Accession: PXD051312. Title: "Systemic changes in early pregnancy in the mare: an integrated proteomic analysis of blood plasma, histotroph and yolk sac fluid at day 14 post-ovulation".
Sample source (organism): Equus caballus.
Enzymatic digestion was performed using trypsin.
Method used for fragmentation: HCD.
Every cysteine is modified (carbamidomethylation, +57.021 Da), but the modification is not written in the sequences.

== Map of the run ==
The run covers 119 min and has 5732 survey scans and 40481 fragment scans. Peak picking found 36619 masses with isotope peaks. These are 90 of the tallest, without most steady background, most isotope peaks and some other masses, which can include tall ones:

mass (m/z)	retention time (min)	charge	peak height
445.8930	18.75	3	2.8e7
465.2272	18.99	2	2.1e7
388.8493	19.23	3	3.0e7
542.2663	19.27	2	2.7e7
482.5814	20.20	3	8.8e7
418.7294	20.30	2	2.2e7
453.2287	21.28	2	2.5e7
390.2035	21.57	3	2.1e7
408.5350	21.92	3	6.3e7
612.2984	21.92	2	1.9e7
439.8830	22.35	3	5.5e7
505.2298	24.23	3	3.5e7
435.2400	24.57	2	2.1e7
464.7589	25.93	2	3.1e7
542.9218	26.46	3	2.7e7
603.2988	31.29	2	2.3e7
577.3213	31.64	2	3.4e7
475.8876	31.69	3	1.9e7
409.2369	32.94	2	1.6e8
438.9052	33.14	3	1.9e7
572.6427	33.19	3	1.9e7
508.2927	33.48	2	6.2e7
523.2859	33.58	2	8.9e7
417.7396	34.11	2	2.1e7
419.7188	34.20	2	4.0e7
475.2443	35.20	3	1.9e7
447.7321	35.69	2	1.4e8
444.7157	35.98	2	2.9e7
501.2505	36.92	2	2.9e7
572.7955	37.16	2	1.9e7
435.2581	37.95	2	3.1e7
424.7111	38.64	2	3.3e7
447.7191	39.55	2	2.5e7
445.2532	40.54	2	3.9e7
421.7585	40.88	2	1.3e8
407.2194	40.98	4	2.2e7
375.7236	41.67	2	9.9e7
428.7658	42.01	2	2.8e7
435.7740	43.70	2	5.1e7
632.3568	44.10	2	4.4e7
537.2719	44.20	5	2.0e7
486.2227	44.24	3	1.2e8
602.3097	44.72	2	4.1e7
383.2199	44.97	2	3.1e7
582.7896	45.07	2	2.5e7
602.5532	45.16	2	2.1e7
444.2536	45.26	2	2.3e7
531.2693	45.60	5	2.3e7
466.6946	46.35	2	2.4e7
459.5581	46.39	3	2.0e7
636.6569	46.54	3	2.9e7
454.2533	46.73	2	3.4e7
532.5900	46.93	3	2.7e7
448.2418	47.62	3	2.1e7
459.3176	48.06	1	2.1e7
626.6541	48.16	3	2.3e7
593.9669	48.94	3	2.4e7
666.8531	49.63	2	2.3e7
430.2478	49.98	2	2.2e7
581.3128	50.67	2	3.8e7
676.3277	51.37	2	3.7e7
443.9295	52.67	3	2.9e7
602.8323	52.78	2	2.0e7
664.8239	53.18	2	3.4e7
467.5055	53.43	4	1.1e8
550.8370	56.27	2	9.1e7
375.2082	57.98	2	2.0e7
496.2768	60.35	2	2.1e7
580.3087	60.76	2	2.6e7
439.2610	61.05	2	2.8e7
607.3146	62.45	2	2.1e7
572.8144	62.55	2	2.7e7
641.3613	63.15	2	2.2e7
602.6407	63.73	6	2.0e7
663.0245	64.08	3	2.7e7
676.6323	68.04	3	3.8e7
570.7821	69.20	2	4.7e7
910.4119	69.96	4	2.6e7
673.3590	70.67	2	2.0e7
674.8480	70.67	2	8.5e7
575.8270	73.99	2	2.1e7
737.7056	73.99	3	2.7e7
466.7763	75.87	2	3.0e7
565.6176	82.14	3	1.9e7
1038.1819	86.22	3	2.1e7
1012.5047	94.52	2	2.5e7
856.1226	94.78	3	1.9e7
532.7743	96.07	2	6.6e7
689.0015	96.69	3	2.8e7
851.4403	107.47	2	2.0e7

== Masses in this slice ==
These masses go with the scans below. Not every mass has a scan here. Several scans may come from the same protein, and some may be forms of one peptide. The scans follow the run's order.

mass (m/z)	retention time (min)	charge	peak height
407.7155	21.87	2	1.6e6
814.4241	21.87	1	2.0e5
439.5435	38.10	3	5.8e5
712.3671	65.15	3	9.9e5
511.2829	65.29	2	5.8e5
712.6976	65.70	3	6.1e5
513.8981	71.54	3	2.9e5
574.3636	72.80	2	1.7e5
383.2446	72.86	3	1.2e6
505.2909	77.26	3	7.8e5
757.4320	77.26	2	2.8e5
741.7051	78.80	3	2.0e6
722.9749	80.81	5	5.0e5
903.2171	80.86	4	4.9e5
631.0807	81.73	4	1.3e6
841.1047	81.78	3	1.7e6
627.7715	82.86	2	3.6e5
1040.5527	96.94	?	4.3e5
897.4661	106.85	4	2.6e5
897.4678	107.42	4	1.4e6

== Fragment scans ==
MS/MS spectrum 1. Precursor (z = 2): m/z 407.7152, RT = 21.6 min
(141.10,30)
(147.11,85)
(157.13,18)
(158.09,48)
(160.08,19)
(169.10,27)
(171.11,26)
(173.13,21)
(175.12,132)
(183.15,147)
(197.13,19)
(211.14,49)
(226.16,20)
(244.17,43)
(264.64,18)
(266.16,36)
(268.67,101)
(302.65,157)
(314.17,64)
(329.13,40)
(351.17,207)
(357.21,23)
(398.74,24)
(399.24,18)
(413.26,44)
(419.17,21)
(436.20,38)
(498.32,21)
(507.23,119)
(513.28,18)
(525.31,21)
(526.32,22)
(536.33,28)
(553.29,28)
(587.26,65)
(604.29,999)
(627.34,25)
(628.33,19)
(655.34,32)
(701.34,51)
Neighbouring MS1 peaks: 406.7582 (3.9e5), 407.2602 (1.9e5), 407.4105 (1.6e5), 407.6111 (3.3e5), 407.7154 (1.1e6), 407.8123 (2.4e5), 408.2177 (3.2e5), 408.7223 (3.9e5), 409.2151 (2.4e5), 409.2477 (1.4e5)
Suggested sequence: LPPACTR (confidence 99%)
Source protein: Creatine kinase U-type, mitochondrial (CKMT1B, F6TCR6)
Interpreted peaks:
ion	m/z
y1	175.12
y3	436.20
y4	507.23
y5	604.29
y5^2+	302.65
y6	701.34
y6^2+	351.17
b2	211.14
y1-NH3	158.09
y3-NH3	419.17
y5-NH3	587.26
a2	183.15
int. PA-CO	141.10
int. PA	169.10
int. PAC	329.13

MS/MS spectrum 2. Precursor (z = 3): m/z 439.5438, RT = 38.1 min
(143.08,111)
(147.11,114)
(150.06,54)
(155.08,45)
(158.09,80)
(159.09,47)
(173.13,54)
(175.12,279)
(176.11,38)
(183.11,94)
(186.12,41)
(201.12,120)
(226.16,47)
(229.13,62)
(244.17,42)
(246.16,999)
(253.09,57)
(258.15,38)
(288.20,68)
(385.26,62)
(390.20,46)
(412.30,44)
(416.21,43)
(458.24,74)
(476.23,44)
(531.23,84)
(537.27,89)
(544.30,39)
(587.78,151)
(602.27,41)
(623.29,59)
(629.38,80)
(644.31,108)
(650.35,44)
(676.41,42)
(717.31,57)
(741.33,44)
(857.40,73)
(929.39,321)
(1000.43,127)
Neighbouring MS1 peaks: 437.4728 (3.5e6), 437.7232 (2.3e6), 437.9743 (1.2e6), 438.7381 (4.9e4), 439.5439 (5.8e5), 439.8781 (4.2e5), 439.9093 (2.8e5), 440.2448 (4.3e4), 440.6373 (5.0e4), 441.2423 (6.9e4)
Suggested sequence: AAGMARDWPDAR (confidence 99%)
Source protein: Creatine kinase U-type, mitochondrial (CKMT1B, F6TCR6)
Interpreted peaks:
ion	m/z
y1	175.12
y2	246.16
y4	458.24
y5	644.31
y10^2+	587.78
y11^2+	623.29
b2	143.08
y1-NH3	158.09
y2-NH3	229.13
y6-H2O	741.33
int. GMAR	416.21
Imm-W	159.09

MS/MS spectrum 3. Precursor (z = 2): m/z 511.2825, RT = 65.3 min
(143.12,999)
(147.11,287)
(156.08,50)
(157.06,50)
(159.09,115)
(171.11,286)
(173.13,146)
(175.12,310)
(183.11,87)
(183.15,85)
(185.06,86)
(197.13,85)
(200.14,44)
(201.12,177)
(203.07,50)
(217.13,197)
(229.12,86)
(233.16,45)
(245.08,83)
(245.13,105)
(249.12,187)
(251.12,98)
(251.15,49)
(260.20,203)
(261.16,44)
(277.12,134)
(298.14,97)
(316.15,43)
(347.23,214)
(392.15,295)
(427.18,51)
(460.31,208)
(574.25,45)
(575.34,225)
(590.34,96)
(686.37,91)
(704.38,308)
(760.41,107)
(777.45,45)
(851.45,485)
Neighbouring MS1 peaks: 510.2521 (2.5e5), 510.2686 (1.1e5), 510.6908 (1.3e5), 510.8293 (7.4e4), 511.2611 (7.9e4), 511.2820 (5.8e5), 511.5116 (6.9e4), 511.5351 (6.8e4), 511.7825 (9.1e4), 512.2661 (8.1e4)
Suggested sequence: AVFEDLSLK (confidence 99%)
Source protein: Trifunctional enzyme subunit alpha, mitochondrial (HADHA, A0A9L0R7T0)
Interpreted peaks:
ion	m/z
y1	147.11
y2	260.20
y3	347.23
y4	460.31
y5	575.34
y6	704.38
y7	851.45
b2	171.11
y6-H2O	686.37
a2	143.12
int. LS-CO	173.13
int. LS-H2O	183.11
int. LS	201.12
int. DL	229.12
int. ED	245.08
int. FE-CO	249.12
int. FE	277.12
int. DLS-H2O	298.14
int. DLS	316.15
int. FED	392.15

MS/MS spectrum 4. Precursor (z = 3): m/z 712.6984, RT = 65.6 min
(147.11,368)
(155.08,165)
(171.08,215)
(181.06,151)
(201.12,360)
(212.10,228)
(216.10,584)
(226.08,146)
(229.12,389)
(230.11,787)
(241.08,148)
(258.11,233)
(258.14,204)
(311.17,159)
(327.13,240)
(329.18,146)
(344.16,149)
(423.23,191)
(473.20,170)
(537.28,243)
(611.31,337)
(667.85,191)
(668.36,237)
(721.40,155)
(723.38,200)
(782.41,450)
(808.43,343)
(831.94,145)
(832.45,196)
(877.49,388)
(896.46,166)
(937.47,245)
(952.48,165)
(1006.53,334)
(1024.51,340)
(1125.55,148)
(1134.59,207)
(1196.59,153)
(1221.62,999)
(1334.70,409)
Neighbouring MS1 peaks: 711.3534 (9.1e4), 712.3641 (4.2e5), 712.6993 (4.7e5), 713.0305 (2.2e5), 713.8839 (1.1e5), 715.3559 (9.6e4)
Suggested sequence: TNQEVTQISQEGQRIFEK with an M+1 precursor (confidence 99%)
Source protein: Trifunctional enzyme subunit alpha, mitochondrial (HADHA, A0A9L0R7T0)
Interpreted peaks:
ion	m/z
y1	147.11
y3	423.23
y7	877.49
y8	1006.53
y9	1134.59
y10	1221.62
y10^2+	611.31
y11	1334.70
y11^2+	667.85
y13^2+	782.41
y14^2+	831.94
y15^2+	896.46
b2	216.10
b3	344.16
b4	473.20
y2-H2O	258.14
y12-NH3^2+	723.38
b3-NH3	327.13
int. VT	201.12
int. TQ-H2O	212.10
int. EV	229.12
int. TQ	230.11
int. QE	258.11
int. VTQ-H2O	311.17
int. VTQ	329.18
y11^2+ 13C	668.36
y14^2+ 13C	832.45

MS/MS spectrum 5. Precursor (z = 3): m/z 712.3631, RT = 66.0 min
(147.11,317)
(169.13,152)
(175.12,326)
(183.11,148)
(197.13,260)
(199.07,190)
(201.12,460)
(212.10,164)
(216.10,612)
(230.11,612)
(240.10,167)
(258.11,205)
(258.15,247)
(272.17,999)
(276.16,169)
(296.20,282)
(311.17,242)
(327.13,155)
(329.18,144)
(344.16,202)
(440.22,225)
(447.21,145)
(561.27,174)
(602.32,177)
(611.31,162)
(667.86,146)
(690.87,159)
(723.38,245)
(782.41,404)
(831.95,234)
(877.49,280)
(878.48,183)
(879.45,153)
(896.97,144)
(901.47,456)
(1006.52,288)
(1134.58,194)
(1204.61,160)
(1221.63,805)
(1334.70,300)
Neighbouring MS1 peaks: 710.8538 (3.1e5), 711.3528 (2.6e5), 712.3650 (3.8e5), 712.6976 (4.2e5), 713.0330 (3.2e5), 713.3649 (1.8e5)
Suggested sequence: TNQEVTQISQEGQRIFEK (confidence 99%)
Source protein: Trifunctional enzyme subunit alpha, mitochondrial (HADHA, A0A9L0R7T0)
Interpreted peaks:
ion	m/z
y1	147.11
y2	276.16
y7	877.49
y8	1006.52
y9	1134.58
y10	1221.63
y10^2+	611.31
y11	1334.70
y11^2+	667.86
y13^2+	782.41
y14^2+	831.95
b2	216.10
b3	344.16
y2-H2O	258.15
y10-NH3	1204.61
y12-NH3^2+	723.38
b2-NH3	199.07
b3-NH3	327.13
int. VT-H2O	183.11
int. VT	201.12
int. TQ-H2O	212.10
int. TQ	230.11
int. QE-H2O	240.10
int. QE	258.11
int. VTQ-H2O	311.17
int. VTQ	329.18

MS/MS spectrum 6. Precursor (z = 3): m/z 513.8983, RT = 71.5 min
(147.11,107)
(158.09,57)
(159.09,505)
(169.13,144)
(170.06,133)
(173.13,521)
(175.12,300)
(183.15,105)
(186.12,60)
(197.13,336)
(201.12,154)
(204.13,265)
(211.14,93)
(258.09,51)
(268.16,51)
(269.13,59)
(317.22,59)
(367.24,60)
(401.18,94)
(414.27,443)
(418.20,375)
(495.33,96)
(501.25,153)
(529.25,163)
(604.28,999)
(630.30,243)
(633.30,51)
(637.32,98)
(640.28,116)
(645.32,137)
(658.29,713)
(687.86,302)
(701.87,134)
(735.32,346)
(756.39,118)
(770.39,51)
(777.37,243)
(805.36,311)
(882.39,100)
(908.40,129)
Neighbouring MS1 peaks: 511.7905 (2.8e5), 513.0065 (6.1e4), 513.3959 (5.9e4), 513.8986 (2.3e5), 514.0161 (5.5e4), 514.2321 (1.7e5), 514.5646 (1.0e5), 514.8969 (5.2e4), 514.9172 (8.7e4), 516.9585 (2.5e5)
Suggested sequence: ERGWEFMWNER (confidence 99%)
Source protein: Creatine kinase U-type, mitochondrial (CKMT1B, F6TCR6)
Interpreted peaks:
ion	m/z
y1	175.12
y3	418.20
y4	604.28
y5	735.32
y6	882.39
b4	529.25
b5	658.29
b6	805.36
y1-NH3	158.09
y3-NH3	401.18
b2-NH3	269.13
b5-H2O	640.28
a4	501.25
a5	630.30
Imm-W	159.09

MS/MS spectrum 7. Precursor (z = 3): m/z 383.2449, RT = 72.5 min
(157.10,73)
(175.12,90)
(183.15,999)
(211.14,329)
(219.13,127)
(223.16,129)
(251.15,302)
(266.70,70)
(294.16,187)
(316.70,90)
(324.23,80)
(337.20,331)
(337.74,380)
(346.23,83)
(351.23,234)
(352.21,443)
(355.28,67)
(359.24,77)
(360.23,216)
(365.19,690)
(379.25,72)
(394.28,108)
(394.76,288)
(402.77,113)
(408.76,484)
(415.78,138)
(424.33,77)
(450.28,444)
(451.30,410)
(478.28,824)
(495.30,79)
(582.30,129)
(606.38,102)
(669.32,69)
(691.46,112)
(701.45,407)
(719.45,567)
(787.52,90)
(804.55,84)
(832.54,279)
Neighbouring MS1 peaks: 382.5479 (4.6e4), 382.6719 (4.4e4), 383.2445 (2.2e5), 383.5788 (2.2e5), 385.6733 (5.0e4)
Suggested sequence: AGVHIKLPLLS (confidence 99%)
Source protein: Creatine kinase U-type, mitochondrial (CKMT1B, F6TCR6)
Interpreted peaks:
ion	m/z
y2	219.13
b4	365.19
b5	478.28
b6	606.38
b7	719.45
b7^2+	360.23
b8^2+	408.76
b7-H2O	701.45
b7-H2O^2+	351.23
a4	337.20
a5	450.28
a7	691.46
int. GVH	294.16
int. LPL	324.23

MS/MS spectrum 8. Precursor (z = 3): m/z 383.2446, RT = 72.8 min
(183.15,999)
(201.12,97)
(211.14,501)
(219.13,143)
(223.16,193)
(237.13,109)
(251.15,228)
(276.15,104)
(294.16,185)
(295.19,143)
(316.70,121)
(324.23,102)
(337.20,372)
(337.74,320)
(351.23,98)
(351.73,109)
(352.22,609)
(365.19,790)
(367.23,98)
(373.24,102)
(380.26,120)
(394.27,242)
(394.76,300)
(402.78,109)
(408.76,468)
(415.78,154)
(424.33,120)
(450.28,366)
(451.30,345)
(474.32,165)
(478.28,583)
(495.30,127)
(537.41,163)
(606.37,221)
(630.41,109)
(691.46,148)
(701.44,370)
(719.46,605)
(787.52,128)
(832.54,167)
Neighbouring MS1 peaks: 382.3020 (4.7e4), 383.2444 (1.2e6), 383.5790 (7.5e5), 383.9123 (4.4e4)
The same precursor as scan 7 and at about the same time. Shared peaks include scan 7's b4, b5, b6, b7, b8^2+ and y2.
Suggested sequence: AGVHIKLPLLS (confidence 99%)
Source protein: Creatine kinase U-type, mitochondrial (CKMT1B, F6TCR6)
Interpreted peaks:
ion	m/z
y2	219.13
b4	365.19
b5	478.28
b6	606.37
b7	719.46
b8^2+	408.76
y2-H2O	201.12
b7-H2O	701.44
b7-H2O^2+	351.23
a4	337.20
a5	450.28
a7	691.46
int. GVH	294.16
int. LPL	324.23

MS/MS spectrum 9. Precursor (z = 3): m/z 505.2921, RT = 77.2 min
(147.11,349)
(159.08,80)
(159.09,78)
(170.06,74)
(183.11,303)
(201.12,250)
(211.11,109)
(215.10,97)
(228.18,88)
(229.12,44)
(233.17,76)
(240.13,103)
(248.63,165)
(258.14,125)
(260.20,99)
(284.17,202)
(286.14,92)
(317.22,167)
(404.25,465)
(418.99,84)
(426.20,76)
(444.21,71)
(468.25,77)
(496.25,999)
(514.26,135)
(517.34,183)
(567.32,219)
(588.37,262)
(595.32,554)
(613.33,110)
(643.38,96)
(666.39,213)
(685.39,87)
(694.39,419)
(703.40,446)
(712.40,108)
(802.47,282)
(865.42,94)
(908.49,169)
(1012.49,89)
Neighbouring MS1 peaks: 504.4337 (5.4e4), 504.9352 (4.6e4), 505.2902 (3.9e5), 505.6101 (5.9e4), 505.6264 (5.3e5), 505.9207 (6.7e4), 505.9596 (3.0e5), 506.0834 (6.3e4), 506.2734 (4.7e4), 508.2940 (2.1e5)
Suggested sequence: EVERVVVDALSGLK (confidence 99%)
Source protein: Creatine kinase U-type, mitochondrial (CKMT1B, F6TCR6)
Interpreted peaks:
ion	m/z
y1	147.11
y2	260.20
y3	317.22
y4	404.25
y5	517.34
y6	588.37
y7	703.40
y8	802.47
y12^2+	643.38
b2	229.12
b4	514.26
b5	613.33
b6	712.40
y7-H2O	685.39
b2-H2O	211.11
b4-H2O	496.25
b4-H2O^2+	248.63
b5-H2O	595.32
b6-H2O	694.39
b8-H2O	908.49
a2	201.12
int. VD	215.10
int. LSG-H2O	240.13
int. LSG	258.14

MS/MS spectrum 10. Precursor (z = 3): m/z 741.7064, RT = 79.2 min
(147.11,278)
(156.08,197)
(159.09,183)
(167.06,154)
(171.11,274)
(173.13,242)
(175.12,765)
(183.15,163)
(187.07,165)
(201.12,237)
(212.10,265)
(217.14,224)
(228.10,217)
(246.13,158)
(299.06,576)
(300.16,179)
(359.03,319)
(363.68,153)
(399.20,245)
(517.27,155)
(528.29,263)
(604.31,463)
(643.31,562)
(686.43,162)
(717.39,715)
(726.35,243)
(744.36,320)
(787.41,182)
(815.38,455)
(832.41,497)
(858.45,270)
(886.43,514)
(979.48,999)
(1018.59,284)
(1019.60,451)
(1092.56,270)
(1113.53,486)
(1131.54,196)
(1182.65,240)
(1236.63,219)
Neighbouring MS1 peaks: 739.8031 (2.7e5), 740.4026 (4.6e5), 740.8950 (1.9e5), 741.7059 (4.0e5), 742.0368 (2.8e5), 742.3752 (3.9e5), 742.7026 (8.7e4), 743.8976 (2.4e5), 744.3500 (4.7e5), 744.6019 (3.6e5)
Suggested sequence: RGTGGVDTAATGSIFDISNLDR (confidence 99%)
Source protein: Creatine kinase U-type, mitochondrial (CKMT1B, F6TCR6)
Interpreted peaks:
ion	m/z
y1	175.12
y4	517.27
y5	604.31
y6	717.39
y7	832.41
y8	979.48
y9	1092.56
y11	1236.63
b6	528.29
b7	643.31
b8	744.36
b10	886.43
b13	1131.54
y7-NH3	815.38
b8-H2O	726.35
b8-H2O^2+	363.68
b9-H2O^2+	399.20
b13-H2O	1113.53
int. SI-CO	173.13
int. SI	201.12

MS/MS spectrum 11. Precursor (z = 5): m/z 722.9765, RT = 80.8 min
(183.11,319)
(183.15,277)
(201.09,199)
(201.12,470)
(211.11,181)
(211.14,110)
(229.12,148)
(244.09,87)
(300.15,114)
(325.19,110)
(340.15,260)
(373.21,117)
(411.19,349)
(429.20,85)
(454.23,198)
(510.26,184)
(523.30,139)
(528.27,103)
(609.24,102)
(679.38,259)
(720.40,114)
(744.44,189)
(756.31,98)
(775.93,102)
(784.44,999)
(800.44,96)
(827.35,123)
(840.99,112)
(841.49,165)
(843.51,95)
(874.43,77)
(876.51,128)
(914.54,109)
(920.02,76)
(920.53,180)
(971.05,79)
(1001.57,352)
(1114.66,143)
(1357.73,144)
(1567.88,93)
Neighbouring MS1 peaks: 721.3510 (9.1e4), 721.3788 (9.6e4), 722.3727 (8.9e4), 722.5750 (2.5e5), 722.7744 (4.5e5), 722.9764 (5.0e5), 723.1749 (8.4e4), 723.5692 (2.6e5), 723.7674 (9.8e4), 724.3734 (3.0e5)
Suggested sequence: EVEAVIPDHCVFASNTSALPINEISAVSKRPEK with an M+3 precursor (confidence 90%)
Source protein: Trifunctional enzyme subunit alpha, mitochondrial (HADHA, A0A9L0R7T0)
Interpreted peaks:
ion	m/z
y3	373.21
y6	744.44
y7	843.51
y8	914.54
y9	1001.57
y10	1114.66
y12	1357.73
y12^2+	679.38
y14	1567.88
y14^2+	784.44
y14^3+	523.30
y15^2+	840.99
y16^2+	876.51
y17^2+	920.02
b2	229.12
b4	429.20
b5	528.27
y14-NH3^2+	775.93
b2-H2O	211.11
b3-H2O	340.15
b4-H2O	411.19
b5-H2O	510.26
b7-H2O	720.40
a2	201.12
int. IP-CO	183.15
int. EA	201.09
int. IP	211.14
int. NE	244.09
int. VEA	300.15
int. PIN	325.19
int. PINE	454.23
int. PDHCV	609.24
int. PDHCVF	756.31
y15^2+ 13C	841.49

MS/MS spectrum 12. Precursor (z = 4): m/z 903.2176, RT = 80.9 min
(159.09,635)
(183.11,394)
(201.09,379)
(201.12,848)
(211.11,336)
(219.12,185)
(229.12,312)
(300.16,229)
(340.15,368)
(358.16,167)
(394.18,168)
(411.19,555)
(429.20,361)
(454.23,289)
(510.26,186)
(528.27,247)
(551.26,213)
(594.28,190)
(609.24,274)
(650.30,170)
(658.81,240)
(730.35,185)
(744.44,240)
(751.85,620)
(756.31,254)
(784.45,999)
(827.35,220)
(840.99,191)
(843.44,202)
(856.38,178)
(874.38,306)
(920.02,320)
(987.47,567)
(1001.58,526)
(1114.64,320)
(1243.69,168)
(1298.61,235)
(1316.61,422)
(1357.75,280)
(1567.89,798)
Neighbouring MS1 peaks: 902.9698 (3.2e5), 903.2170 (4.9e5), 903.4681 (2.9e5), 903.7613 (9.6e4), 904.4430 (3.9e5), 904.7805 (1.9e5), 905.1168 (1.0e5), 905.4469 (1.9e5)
Suggested sequence: EVEAVIPDHCVFASNTSALPINEISAVSKRPEK with an M+2 precursor (confidence 90%)
Source protein: Trifunctional enzyme subunit alpha, mitochondrial (HADHA, A0A9L0R7T0)
Interpreted peaks:
ion	m/z
y6	744.44
y9	1001.58
y10	1114.64
y11	1243.69
y12	1357.75
y14	1567.89
y14^2+	784.45
y15^2+	840.99
y17^2+	920.02
b2	229.12
b3	358.16
b4	429.20
b5	528.27
b2-H2O	211.11
b3-H2O	340.15
b4-H2O	411.19
b5-H2O	510.26
a2	201.12
int. EA	201.09
int. VEA	300.16
int. PINE	454.23
int. PDHCV	609.24
int. PDHCVF	756.31

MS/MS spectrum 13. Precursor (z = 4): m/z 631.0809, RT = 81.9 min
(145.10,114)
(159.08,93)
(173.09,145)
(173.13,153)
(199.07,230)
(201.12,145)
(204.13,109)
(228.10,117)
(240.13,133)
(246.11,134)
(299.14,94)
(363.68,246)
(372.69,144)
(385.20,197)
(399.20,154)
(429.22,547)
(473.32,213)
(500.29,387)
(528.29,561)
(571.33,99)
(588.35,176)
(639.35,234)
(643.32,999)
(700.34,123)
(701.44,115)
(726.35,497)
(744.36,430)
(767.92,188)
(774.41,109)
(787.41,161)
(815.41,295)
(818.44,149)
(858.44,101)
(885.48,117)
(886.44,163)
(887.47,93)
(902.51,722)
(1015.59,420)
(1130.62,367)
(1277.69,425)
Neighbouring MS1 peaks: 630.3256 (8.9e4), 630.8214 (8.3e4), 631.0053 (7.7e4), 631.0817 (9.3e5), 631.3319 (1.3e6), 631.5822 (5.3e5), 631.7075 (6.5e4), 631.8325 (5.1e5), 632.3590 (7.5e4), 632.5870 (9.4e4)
Relative to scan 10, the neutral mass is about 298.20 Da heavier. Recurring here: that scan's b6, b7, b8 and b10. Shifted by that mass: that scan's y1 to 473.32 (y4 here), y5 to 902.51 (y8 here), y6 to 1015.59 (y9 here), y7 to 1130.62 (y10 here), y8 to 1277.69 (y11 here).
Suggested sequence: RGTGGVDTAATGSIFDISNLDRLGK (confidence 99%)
Source protein: Creatine kinase U-type, mitochondrial (CKMT1B, F6TCR6)
Interpreted peaks:
ion	m/z
y2	204.13
y4	473.32
y5	588.35
y8	902.51
y9	1015.59
y10	1130.62
y11	1277.69
y11^2+	639.35
y14^2+	767.92
y15^2+	818.44
b5	429.22
b6	528.29
b7	643.32
b8	744.36
b8^2+	372.69
b9	815.41
b10	886.44
y8-NH3	885.48
b8-H2O	726.35
b8-H2O^2+	363.68
b9-H2O^2+	399.20
a6	500.29
a9	787.41
a10	858.44
int. TA-CO	145.10
int. GT	159.08
int. TA	173.09
int. SI-CO	173.13
int. SI	201.12
int. TGS-H2O	228.10
int. TGS	246.11

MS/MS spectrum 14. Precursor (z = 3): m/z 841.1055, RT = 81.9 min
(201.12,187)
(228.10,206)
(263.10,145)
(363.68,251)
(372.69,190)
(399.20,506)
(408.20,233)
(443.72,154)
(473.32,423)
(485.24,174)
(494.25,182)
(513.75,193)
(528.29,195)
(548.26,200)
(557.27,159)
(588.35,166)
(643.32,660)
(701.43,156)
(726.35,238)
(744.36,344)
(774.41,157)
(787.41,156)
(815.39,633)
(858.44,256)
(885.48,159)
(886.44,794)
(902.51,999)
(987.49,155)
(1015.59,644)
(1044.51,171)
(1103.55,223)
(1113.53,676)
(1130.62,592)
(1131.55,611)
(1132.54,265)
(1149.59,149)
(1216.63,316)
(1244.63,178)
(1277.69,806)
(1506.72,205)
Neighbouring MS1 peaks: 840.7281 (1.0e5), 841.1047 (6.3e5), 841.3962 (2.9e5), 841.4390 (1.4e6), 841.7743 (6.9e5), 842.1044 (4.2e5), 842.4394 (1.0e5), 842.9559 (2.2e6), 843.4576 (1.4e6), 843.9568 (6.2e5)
The same neutral mass as scan 13, in a different charge state and at about the same time. Shared peaks include that scan's b8^2+, b10, y4, y5, y8, y9, y10 and y11.
Suggested sequence: RGTGGVDTAATGSIFDISNLDRLGK (confidence 99%)
Source protein: Creatine kinase U-type, mitochondrial (CKMT1B, F6TCR6)
Interpreted peaks:
ion	m/z
y4	473.32
y5	588.35
y6	701.43
y8	902.51
y9	1015.59
y10	1130.62
y11	1277.69
b6	528.29
b7	643.32
b8	744.36
b8^2+	372.69
b9^2+	408.20
b10	886.44
b10^2+	443.72
b11	987.49
b11^2+	494.25
b12	1044.51
b14	1244.63
b16	1506.72
y8-NH3	885.48
b8-H2O	726.35
b8-H2O^2+	363.68
b9-H2O^2+	399.20
b11-H2O^2+	485.24
b12-H2O^2+	513.75
b13-H2O	1113.53
b13-H2O^2+	557.27
a10	858.44
a14	1216.63
int. SI	201.12
int. FD	263.10

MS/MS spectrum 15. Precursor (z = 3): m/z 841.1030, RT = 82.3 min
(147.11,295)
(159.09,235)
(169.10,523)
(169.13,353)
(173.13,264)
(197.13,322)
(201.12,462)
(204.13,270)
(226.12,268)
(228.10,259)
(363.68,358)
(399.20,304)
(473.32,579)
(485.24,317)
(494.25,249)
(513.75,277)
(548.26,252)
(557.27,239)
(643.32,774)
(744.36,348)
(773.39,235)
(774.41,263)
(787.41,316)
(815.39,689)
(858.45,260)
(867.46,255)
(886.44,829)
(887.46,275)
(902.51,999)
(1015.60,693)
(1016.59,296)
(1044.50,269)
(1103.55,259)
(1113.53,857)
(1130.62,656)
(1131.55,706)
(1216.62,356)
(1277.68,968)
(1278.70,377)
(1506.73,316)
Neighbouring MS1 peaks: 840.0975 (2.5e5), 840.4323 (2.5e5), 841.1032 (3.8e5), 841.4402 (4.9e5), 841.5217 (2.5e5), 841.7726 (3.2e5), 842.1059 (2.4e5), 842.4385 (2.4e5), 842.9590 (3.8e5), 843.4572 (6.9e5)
Same neutral mass as scan 13, at another charge and at about the same time. The peaks in common include that scan's b8, b10, y2, y4, y8, y9, y10 and y11.
Suggested sequence: RGTGGVDTAATGSIFDISNLDRLGK (confidence 99%)
Source protein: Creatine kinase U-type, mitochondrial (CKMT1B, F6TCR6)
Interpreted peaks:
ion	m/z
y1	147.11
y2	204.13
y4	473.32
y8	902.51
y9	1015.60
y10	1130.62
y11	1277.68
b7	643.32
b8	744.36
b10	886.44
b11^2+	494.25
b12	1044.50
b13	1131.55
b16	1506.73
b8-H2O^2+	363.68
b9-H2O^2+	399.20
b11-H2O^2+	485.24
b12-H2O^2+	513.75
b13-H2O	1113.53
b13-H2O^2+	557.27
a13	1103.55
int. SI-CO	173.13
int. SI	201.12

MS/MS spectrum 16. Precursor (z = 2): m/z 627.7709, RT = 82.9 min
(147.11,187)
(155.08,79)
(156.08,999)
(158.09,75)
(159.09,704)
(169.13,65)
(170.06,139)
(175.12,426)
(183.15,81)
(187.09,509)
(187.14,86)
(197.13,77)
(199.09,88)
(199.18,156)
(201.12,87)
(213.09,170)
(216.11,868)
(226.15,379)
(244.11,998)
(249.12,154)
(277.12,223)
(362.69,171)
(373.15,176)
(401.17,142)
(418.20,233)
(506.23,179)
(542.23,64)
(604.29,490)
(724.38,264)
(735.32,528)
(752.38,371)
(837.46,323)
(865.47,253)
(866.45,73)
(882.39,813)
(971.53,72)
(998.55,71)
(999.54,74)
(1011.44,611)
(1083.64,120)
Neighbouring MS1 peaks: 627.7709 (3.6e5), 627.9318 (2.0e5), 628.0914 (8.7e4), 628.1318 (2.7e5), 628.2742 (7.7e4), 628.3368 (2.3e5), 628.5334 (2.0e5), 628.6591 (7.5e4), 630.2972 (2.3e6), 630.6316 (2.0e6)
Compared with scan 6, this peptide measures about 285.15 Da lighter. Recurring here: that scan's y1, y3, y4, y5 and y6. Moved by the same mass: that scan's b4 to 244.11 (b2 here), b5 to 373.15 (b3 here).
Suggested sequence: GWEFMWNER (confidence 99%)
Source protein: Creatine kinase U-type, mitochondrial (CKMT1B, F6TCR6)
Interpreted peaks:
ion	m/z
y1	175.12
y3	418.20
y4	604.29
y5	735.32
y6	882.39
y7	1011.44
b2	244.11
b3	373.15
y1-NH3	158.09
a2	216.11
int. EF-CO	249.12
int. EF	277.12
Imm-W	159.09

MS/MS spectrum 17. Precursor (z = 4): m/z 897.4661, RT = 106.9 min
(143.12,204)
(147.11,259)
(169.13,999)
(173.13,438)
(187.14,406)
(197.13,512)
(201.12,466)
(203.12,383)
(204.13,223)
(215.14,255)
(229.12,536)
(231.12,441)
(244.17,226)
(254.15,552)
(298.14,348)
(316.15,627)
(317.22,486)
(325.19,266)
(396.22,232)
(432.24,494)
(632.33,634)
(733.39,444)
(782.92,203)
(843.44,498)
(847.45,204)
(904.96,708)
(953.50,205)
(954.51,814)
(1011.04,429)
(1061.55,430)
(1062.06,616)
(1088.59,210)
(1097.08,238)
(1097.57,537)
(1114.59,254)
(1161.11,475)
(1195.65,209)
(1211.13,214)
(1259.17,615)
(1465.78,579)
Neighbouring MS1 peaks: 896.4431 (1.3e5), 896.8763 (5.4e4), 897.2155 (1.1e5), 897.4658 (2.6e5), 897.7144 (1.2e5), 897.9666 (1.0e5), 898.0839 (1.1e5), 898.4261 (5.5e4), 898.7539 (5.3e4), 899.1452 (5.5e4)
Suggested sequence: LDSLTTSFGFPVGAATLVDEVGVDVARHVAEDLGK with an M+1 precursor (confidence 99%)
Source protein: Trifunctional enzyme subunit alpha, mitochondrial (HADHA, A0A9L0R7T0)
Interpreted peaks:
ion	m/z
y1	147.11
y2	204.13
y3	317.22
y4	432.24
y6	632.33
y14	1465.78
y14^2+	733.39
y15^2+	782.92
y16^2+	847.45
y17^2+	904.96
y18^2+	954.51
y19^2+	1011.04
y20^2+	1061.55
y21^2+	1097.08
y23^2+	1161.11
y25^2+	1259.17
b2	229.12
b3	316.15
b3-H2O	298.14
a2	201.12
int. PV-CO	169.13
int. LT-CO	187.14
int. PV	197.13
int. LT	215.14
int. PVG	254.15
int. PVGA	325.19
int. PVGAA	396.22
y21^2+ 13C	1097.57

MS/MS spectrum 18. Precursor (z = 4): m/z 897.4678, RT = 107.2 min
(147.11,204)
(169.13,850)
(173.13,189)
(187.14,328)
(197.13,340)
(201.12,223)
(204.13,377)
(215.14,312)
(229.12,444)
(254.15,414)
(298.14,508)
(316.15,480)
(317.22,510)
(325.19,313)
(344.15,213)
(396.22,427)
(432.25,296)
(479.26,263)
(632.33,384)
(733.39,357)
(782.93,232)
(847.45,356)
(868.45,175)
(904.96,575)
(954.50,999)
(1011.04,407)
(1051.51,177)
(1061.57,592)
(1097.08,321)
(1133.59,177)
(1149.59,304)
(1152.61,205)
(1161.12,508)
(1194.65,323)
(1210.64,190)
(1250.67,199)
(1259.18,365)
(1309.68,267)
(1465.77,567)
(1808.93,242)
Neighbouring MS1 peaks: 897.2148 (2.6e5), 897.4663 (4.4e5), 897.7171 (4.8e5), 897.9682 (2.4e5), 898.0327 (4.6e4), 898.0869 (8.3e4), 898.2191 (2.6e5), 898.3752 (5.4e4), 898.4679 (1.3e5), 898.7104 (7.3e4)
Suggested sequence: LDSLTTSFGFPVGAATLVDEVGVDVARHVAEDLGK with an M+1 precursor (confidence 99%)
Source protein: Trifunctional enzyme subunit alpha, mitochondrial (HADHA, A0A9L0R7T0)
Interpreted peaks:
ion	m/z
y1	147.11
y2	204.13
y3	317.22
y4	432.25
y6	632.33
y8	868.45
y11	1194.65
y12	1309.68
y14	1465.77
y14^2+	733.39
y15^2+	782.93
y16^2+	847.45
y17	1808.93
y17^2+	904.96
y18^2+	954.50
y19^2+	1011.04
y20^2+	1061.57
y21^2+	1097.08
y23^2+	1161.12
y24^2+	1210.64
y25^2+	1259.18
b2	229.12
b3	316.15
y23-NH3^2+	1152.61
y25-NH3^2+	1250.67
b3-H2O	298.14
b10-H2O	1051.51
a2	201.12
int. PV-CO	169.13
int. LT-CO	187.14
int. PV	197.13
int. LT	215.14
int. PVG	254.15
int. PVGA	325.19
int. VDE	344.15
int. PVGAA	396.22

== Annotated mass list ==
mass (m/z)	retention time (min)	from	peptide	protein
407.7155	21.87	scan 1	LPPACTR	CKMT1B
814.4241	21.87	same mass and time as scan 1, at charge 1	LPPACTR	CKMT1B
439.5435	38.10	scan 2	AAGMARDWPDAR	CKMT1B
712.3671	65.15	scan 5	TNQEVTQISQEGQRIFEK	HADHA
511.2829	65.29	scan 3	AVFEDLSLK	HADHA
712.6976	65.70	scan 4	TNQEVTQISQEGQRIFEK with an M+1 precursor	HADHA
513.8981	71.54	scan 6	ERGWEFMWNER	CKMT1B
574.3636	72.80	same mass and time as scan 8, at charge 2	AGVHIKLPLLS	CKMT1B
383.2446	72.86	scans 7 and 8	AGVHIKLPLLS	CKMT1B
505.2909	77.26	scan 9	EVERVVVDALSGLK	CKMT1B
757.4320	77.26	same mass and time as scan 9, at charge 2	EVERVVVDALSGLK	CKMT1B
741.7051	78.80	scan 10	RGTGGVDTAATGSIFDISNLDR	CKMT1B
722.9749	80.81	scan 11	EVEAVIPDHCVFASNTSALPINEISAVSKRPEK with an M+3 precursor	HADHA
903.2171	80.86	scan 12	EVEAVIPDHCVFASNTSALPINEISAVSKRPEK with an M+2 precursor	HADHA
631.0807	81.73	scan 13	RGTGGVDTAATGSIFDISNLDRLGK	CKMT1B
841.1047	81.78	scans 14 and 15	RGTGGVDTAATGSIFDISNLDRLGK	CKMT1B
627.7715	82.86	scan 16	GWEFMWNER	CKMT1B
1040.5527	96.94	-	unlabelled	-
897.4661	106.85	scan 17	LDSLTTSFGFPVGAATLVDEVGVDVARHVAEDLGK with an M+1 precursor	HADHA
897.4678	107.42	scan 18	LDSLTTSFGFPVGAATLVDEVGVDVARHVAEDLGK with an M+1 precursor	HADHA

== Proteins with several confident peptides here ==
- Scans 1, 2, 6, 7, 8, 9, 10, 13, 14, 15 and 16: 8 peptides of Creatine kinase U-type, mitochondrial (CKMT1B, F6TCR6). These scans cover residues 175-181, 186-199, 237-248, 299-309, 326-336 and 353-377 of its 417 residues.
- Scans 3, 4, 5, 11, 12, 17 and 18: 4 peptides of Trifunctional enzyme subunit alpha, mitochondrial (HADHA, A0A9L0R7T0). These scans cover residues 97-114, 432-440, 446-478 and 556-590 of its 748 residues.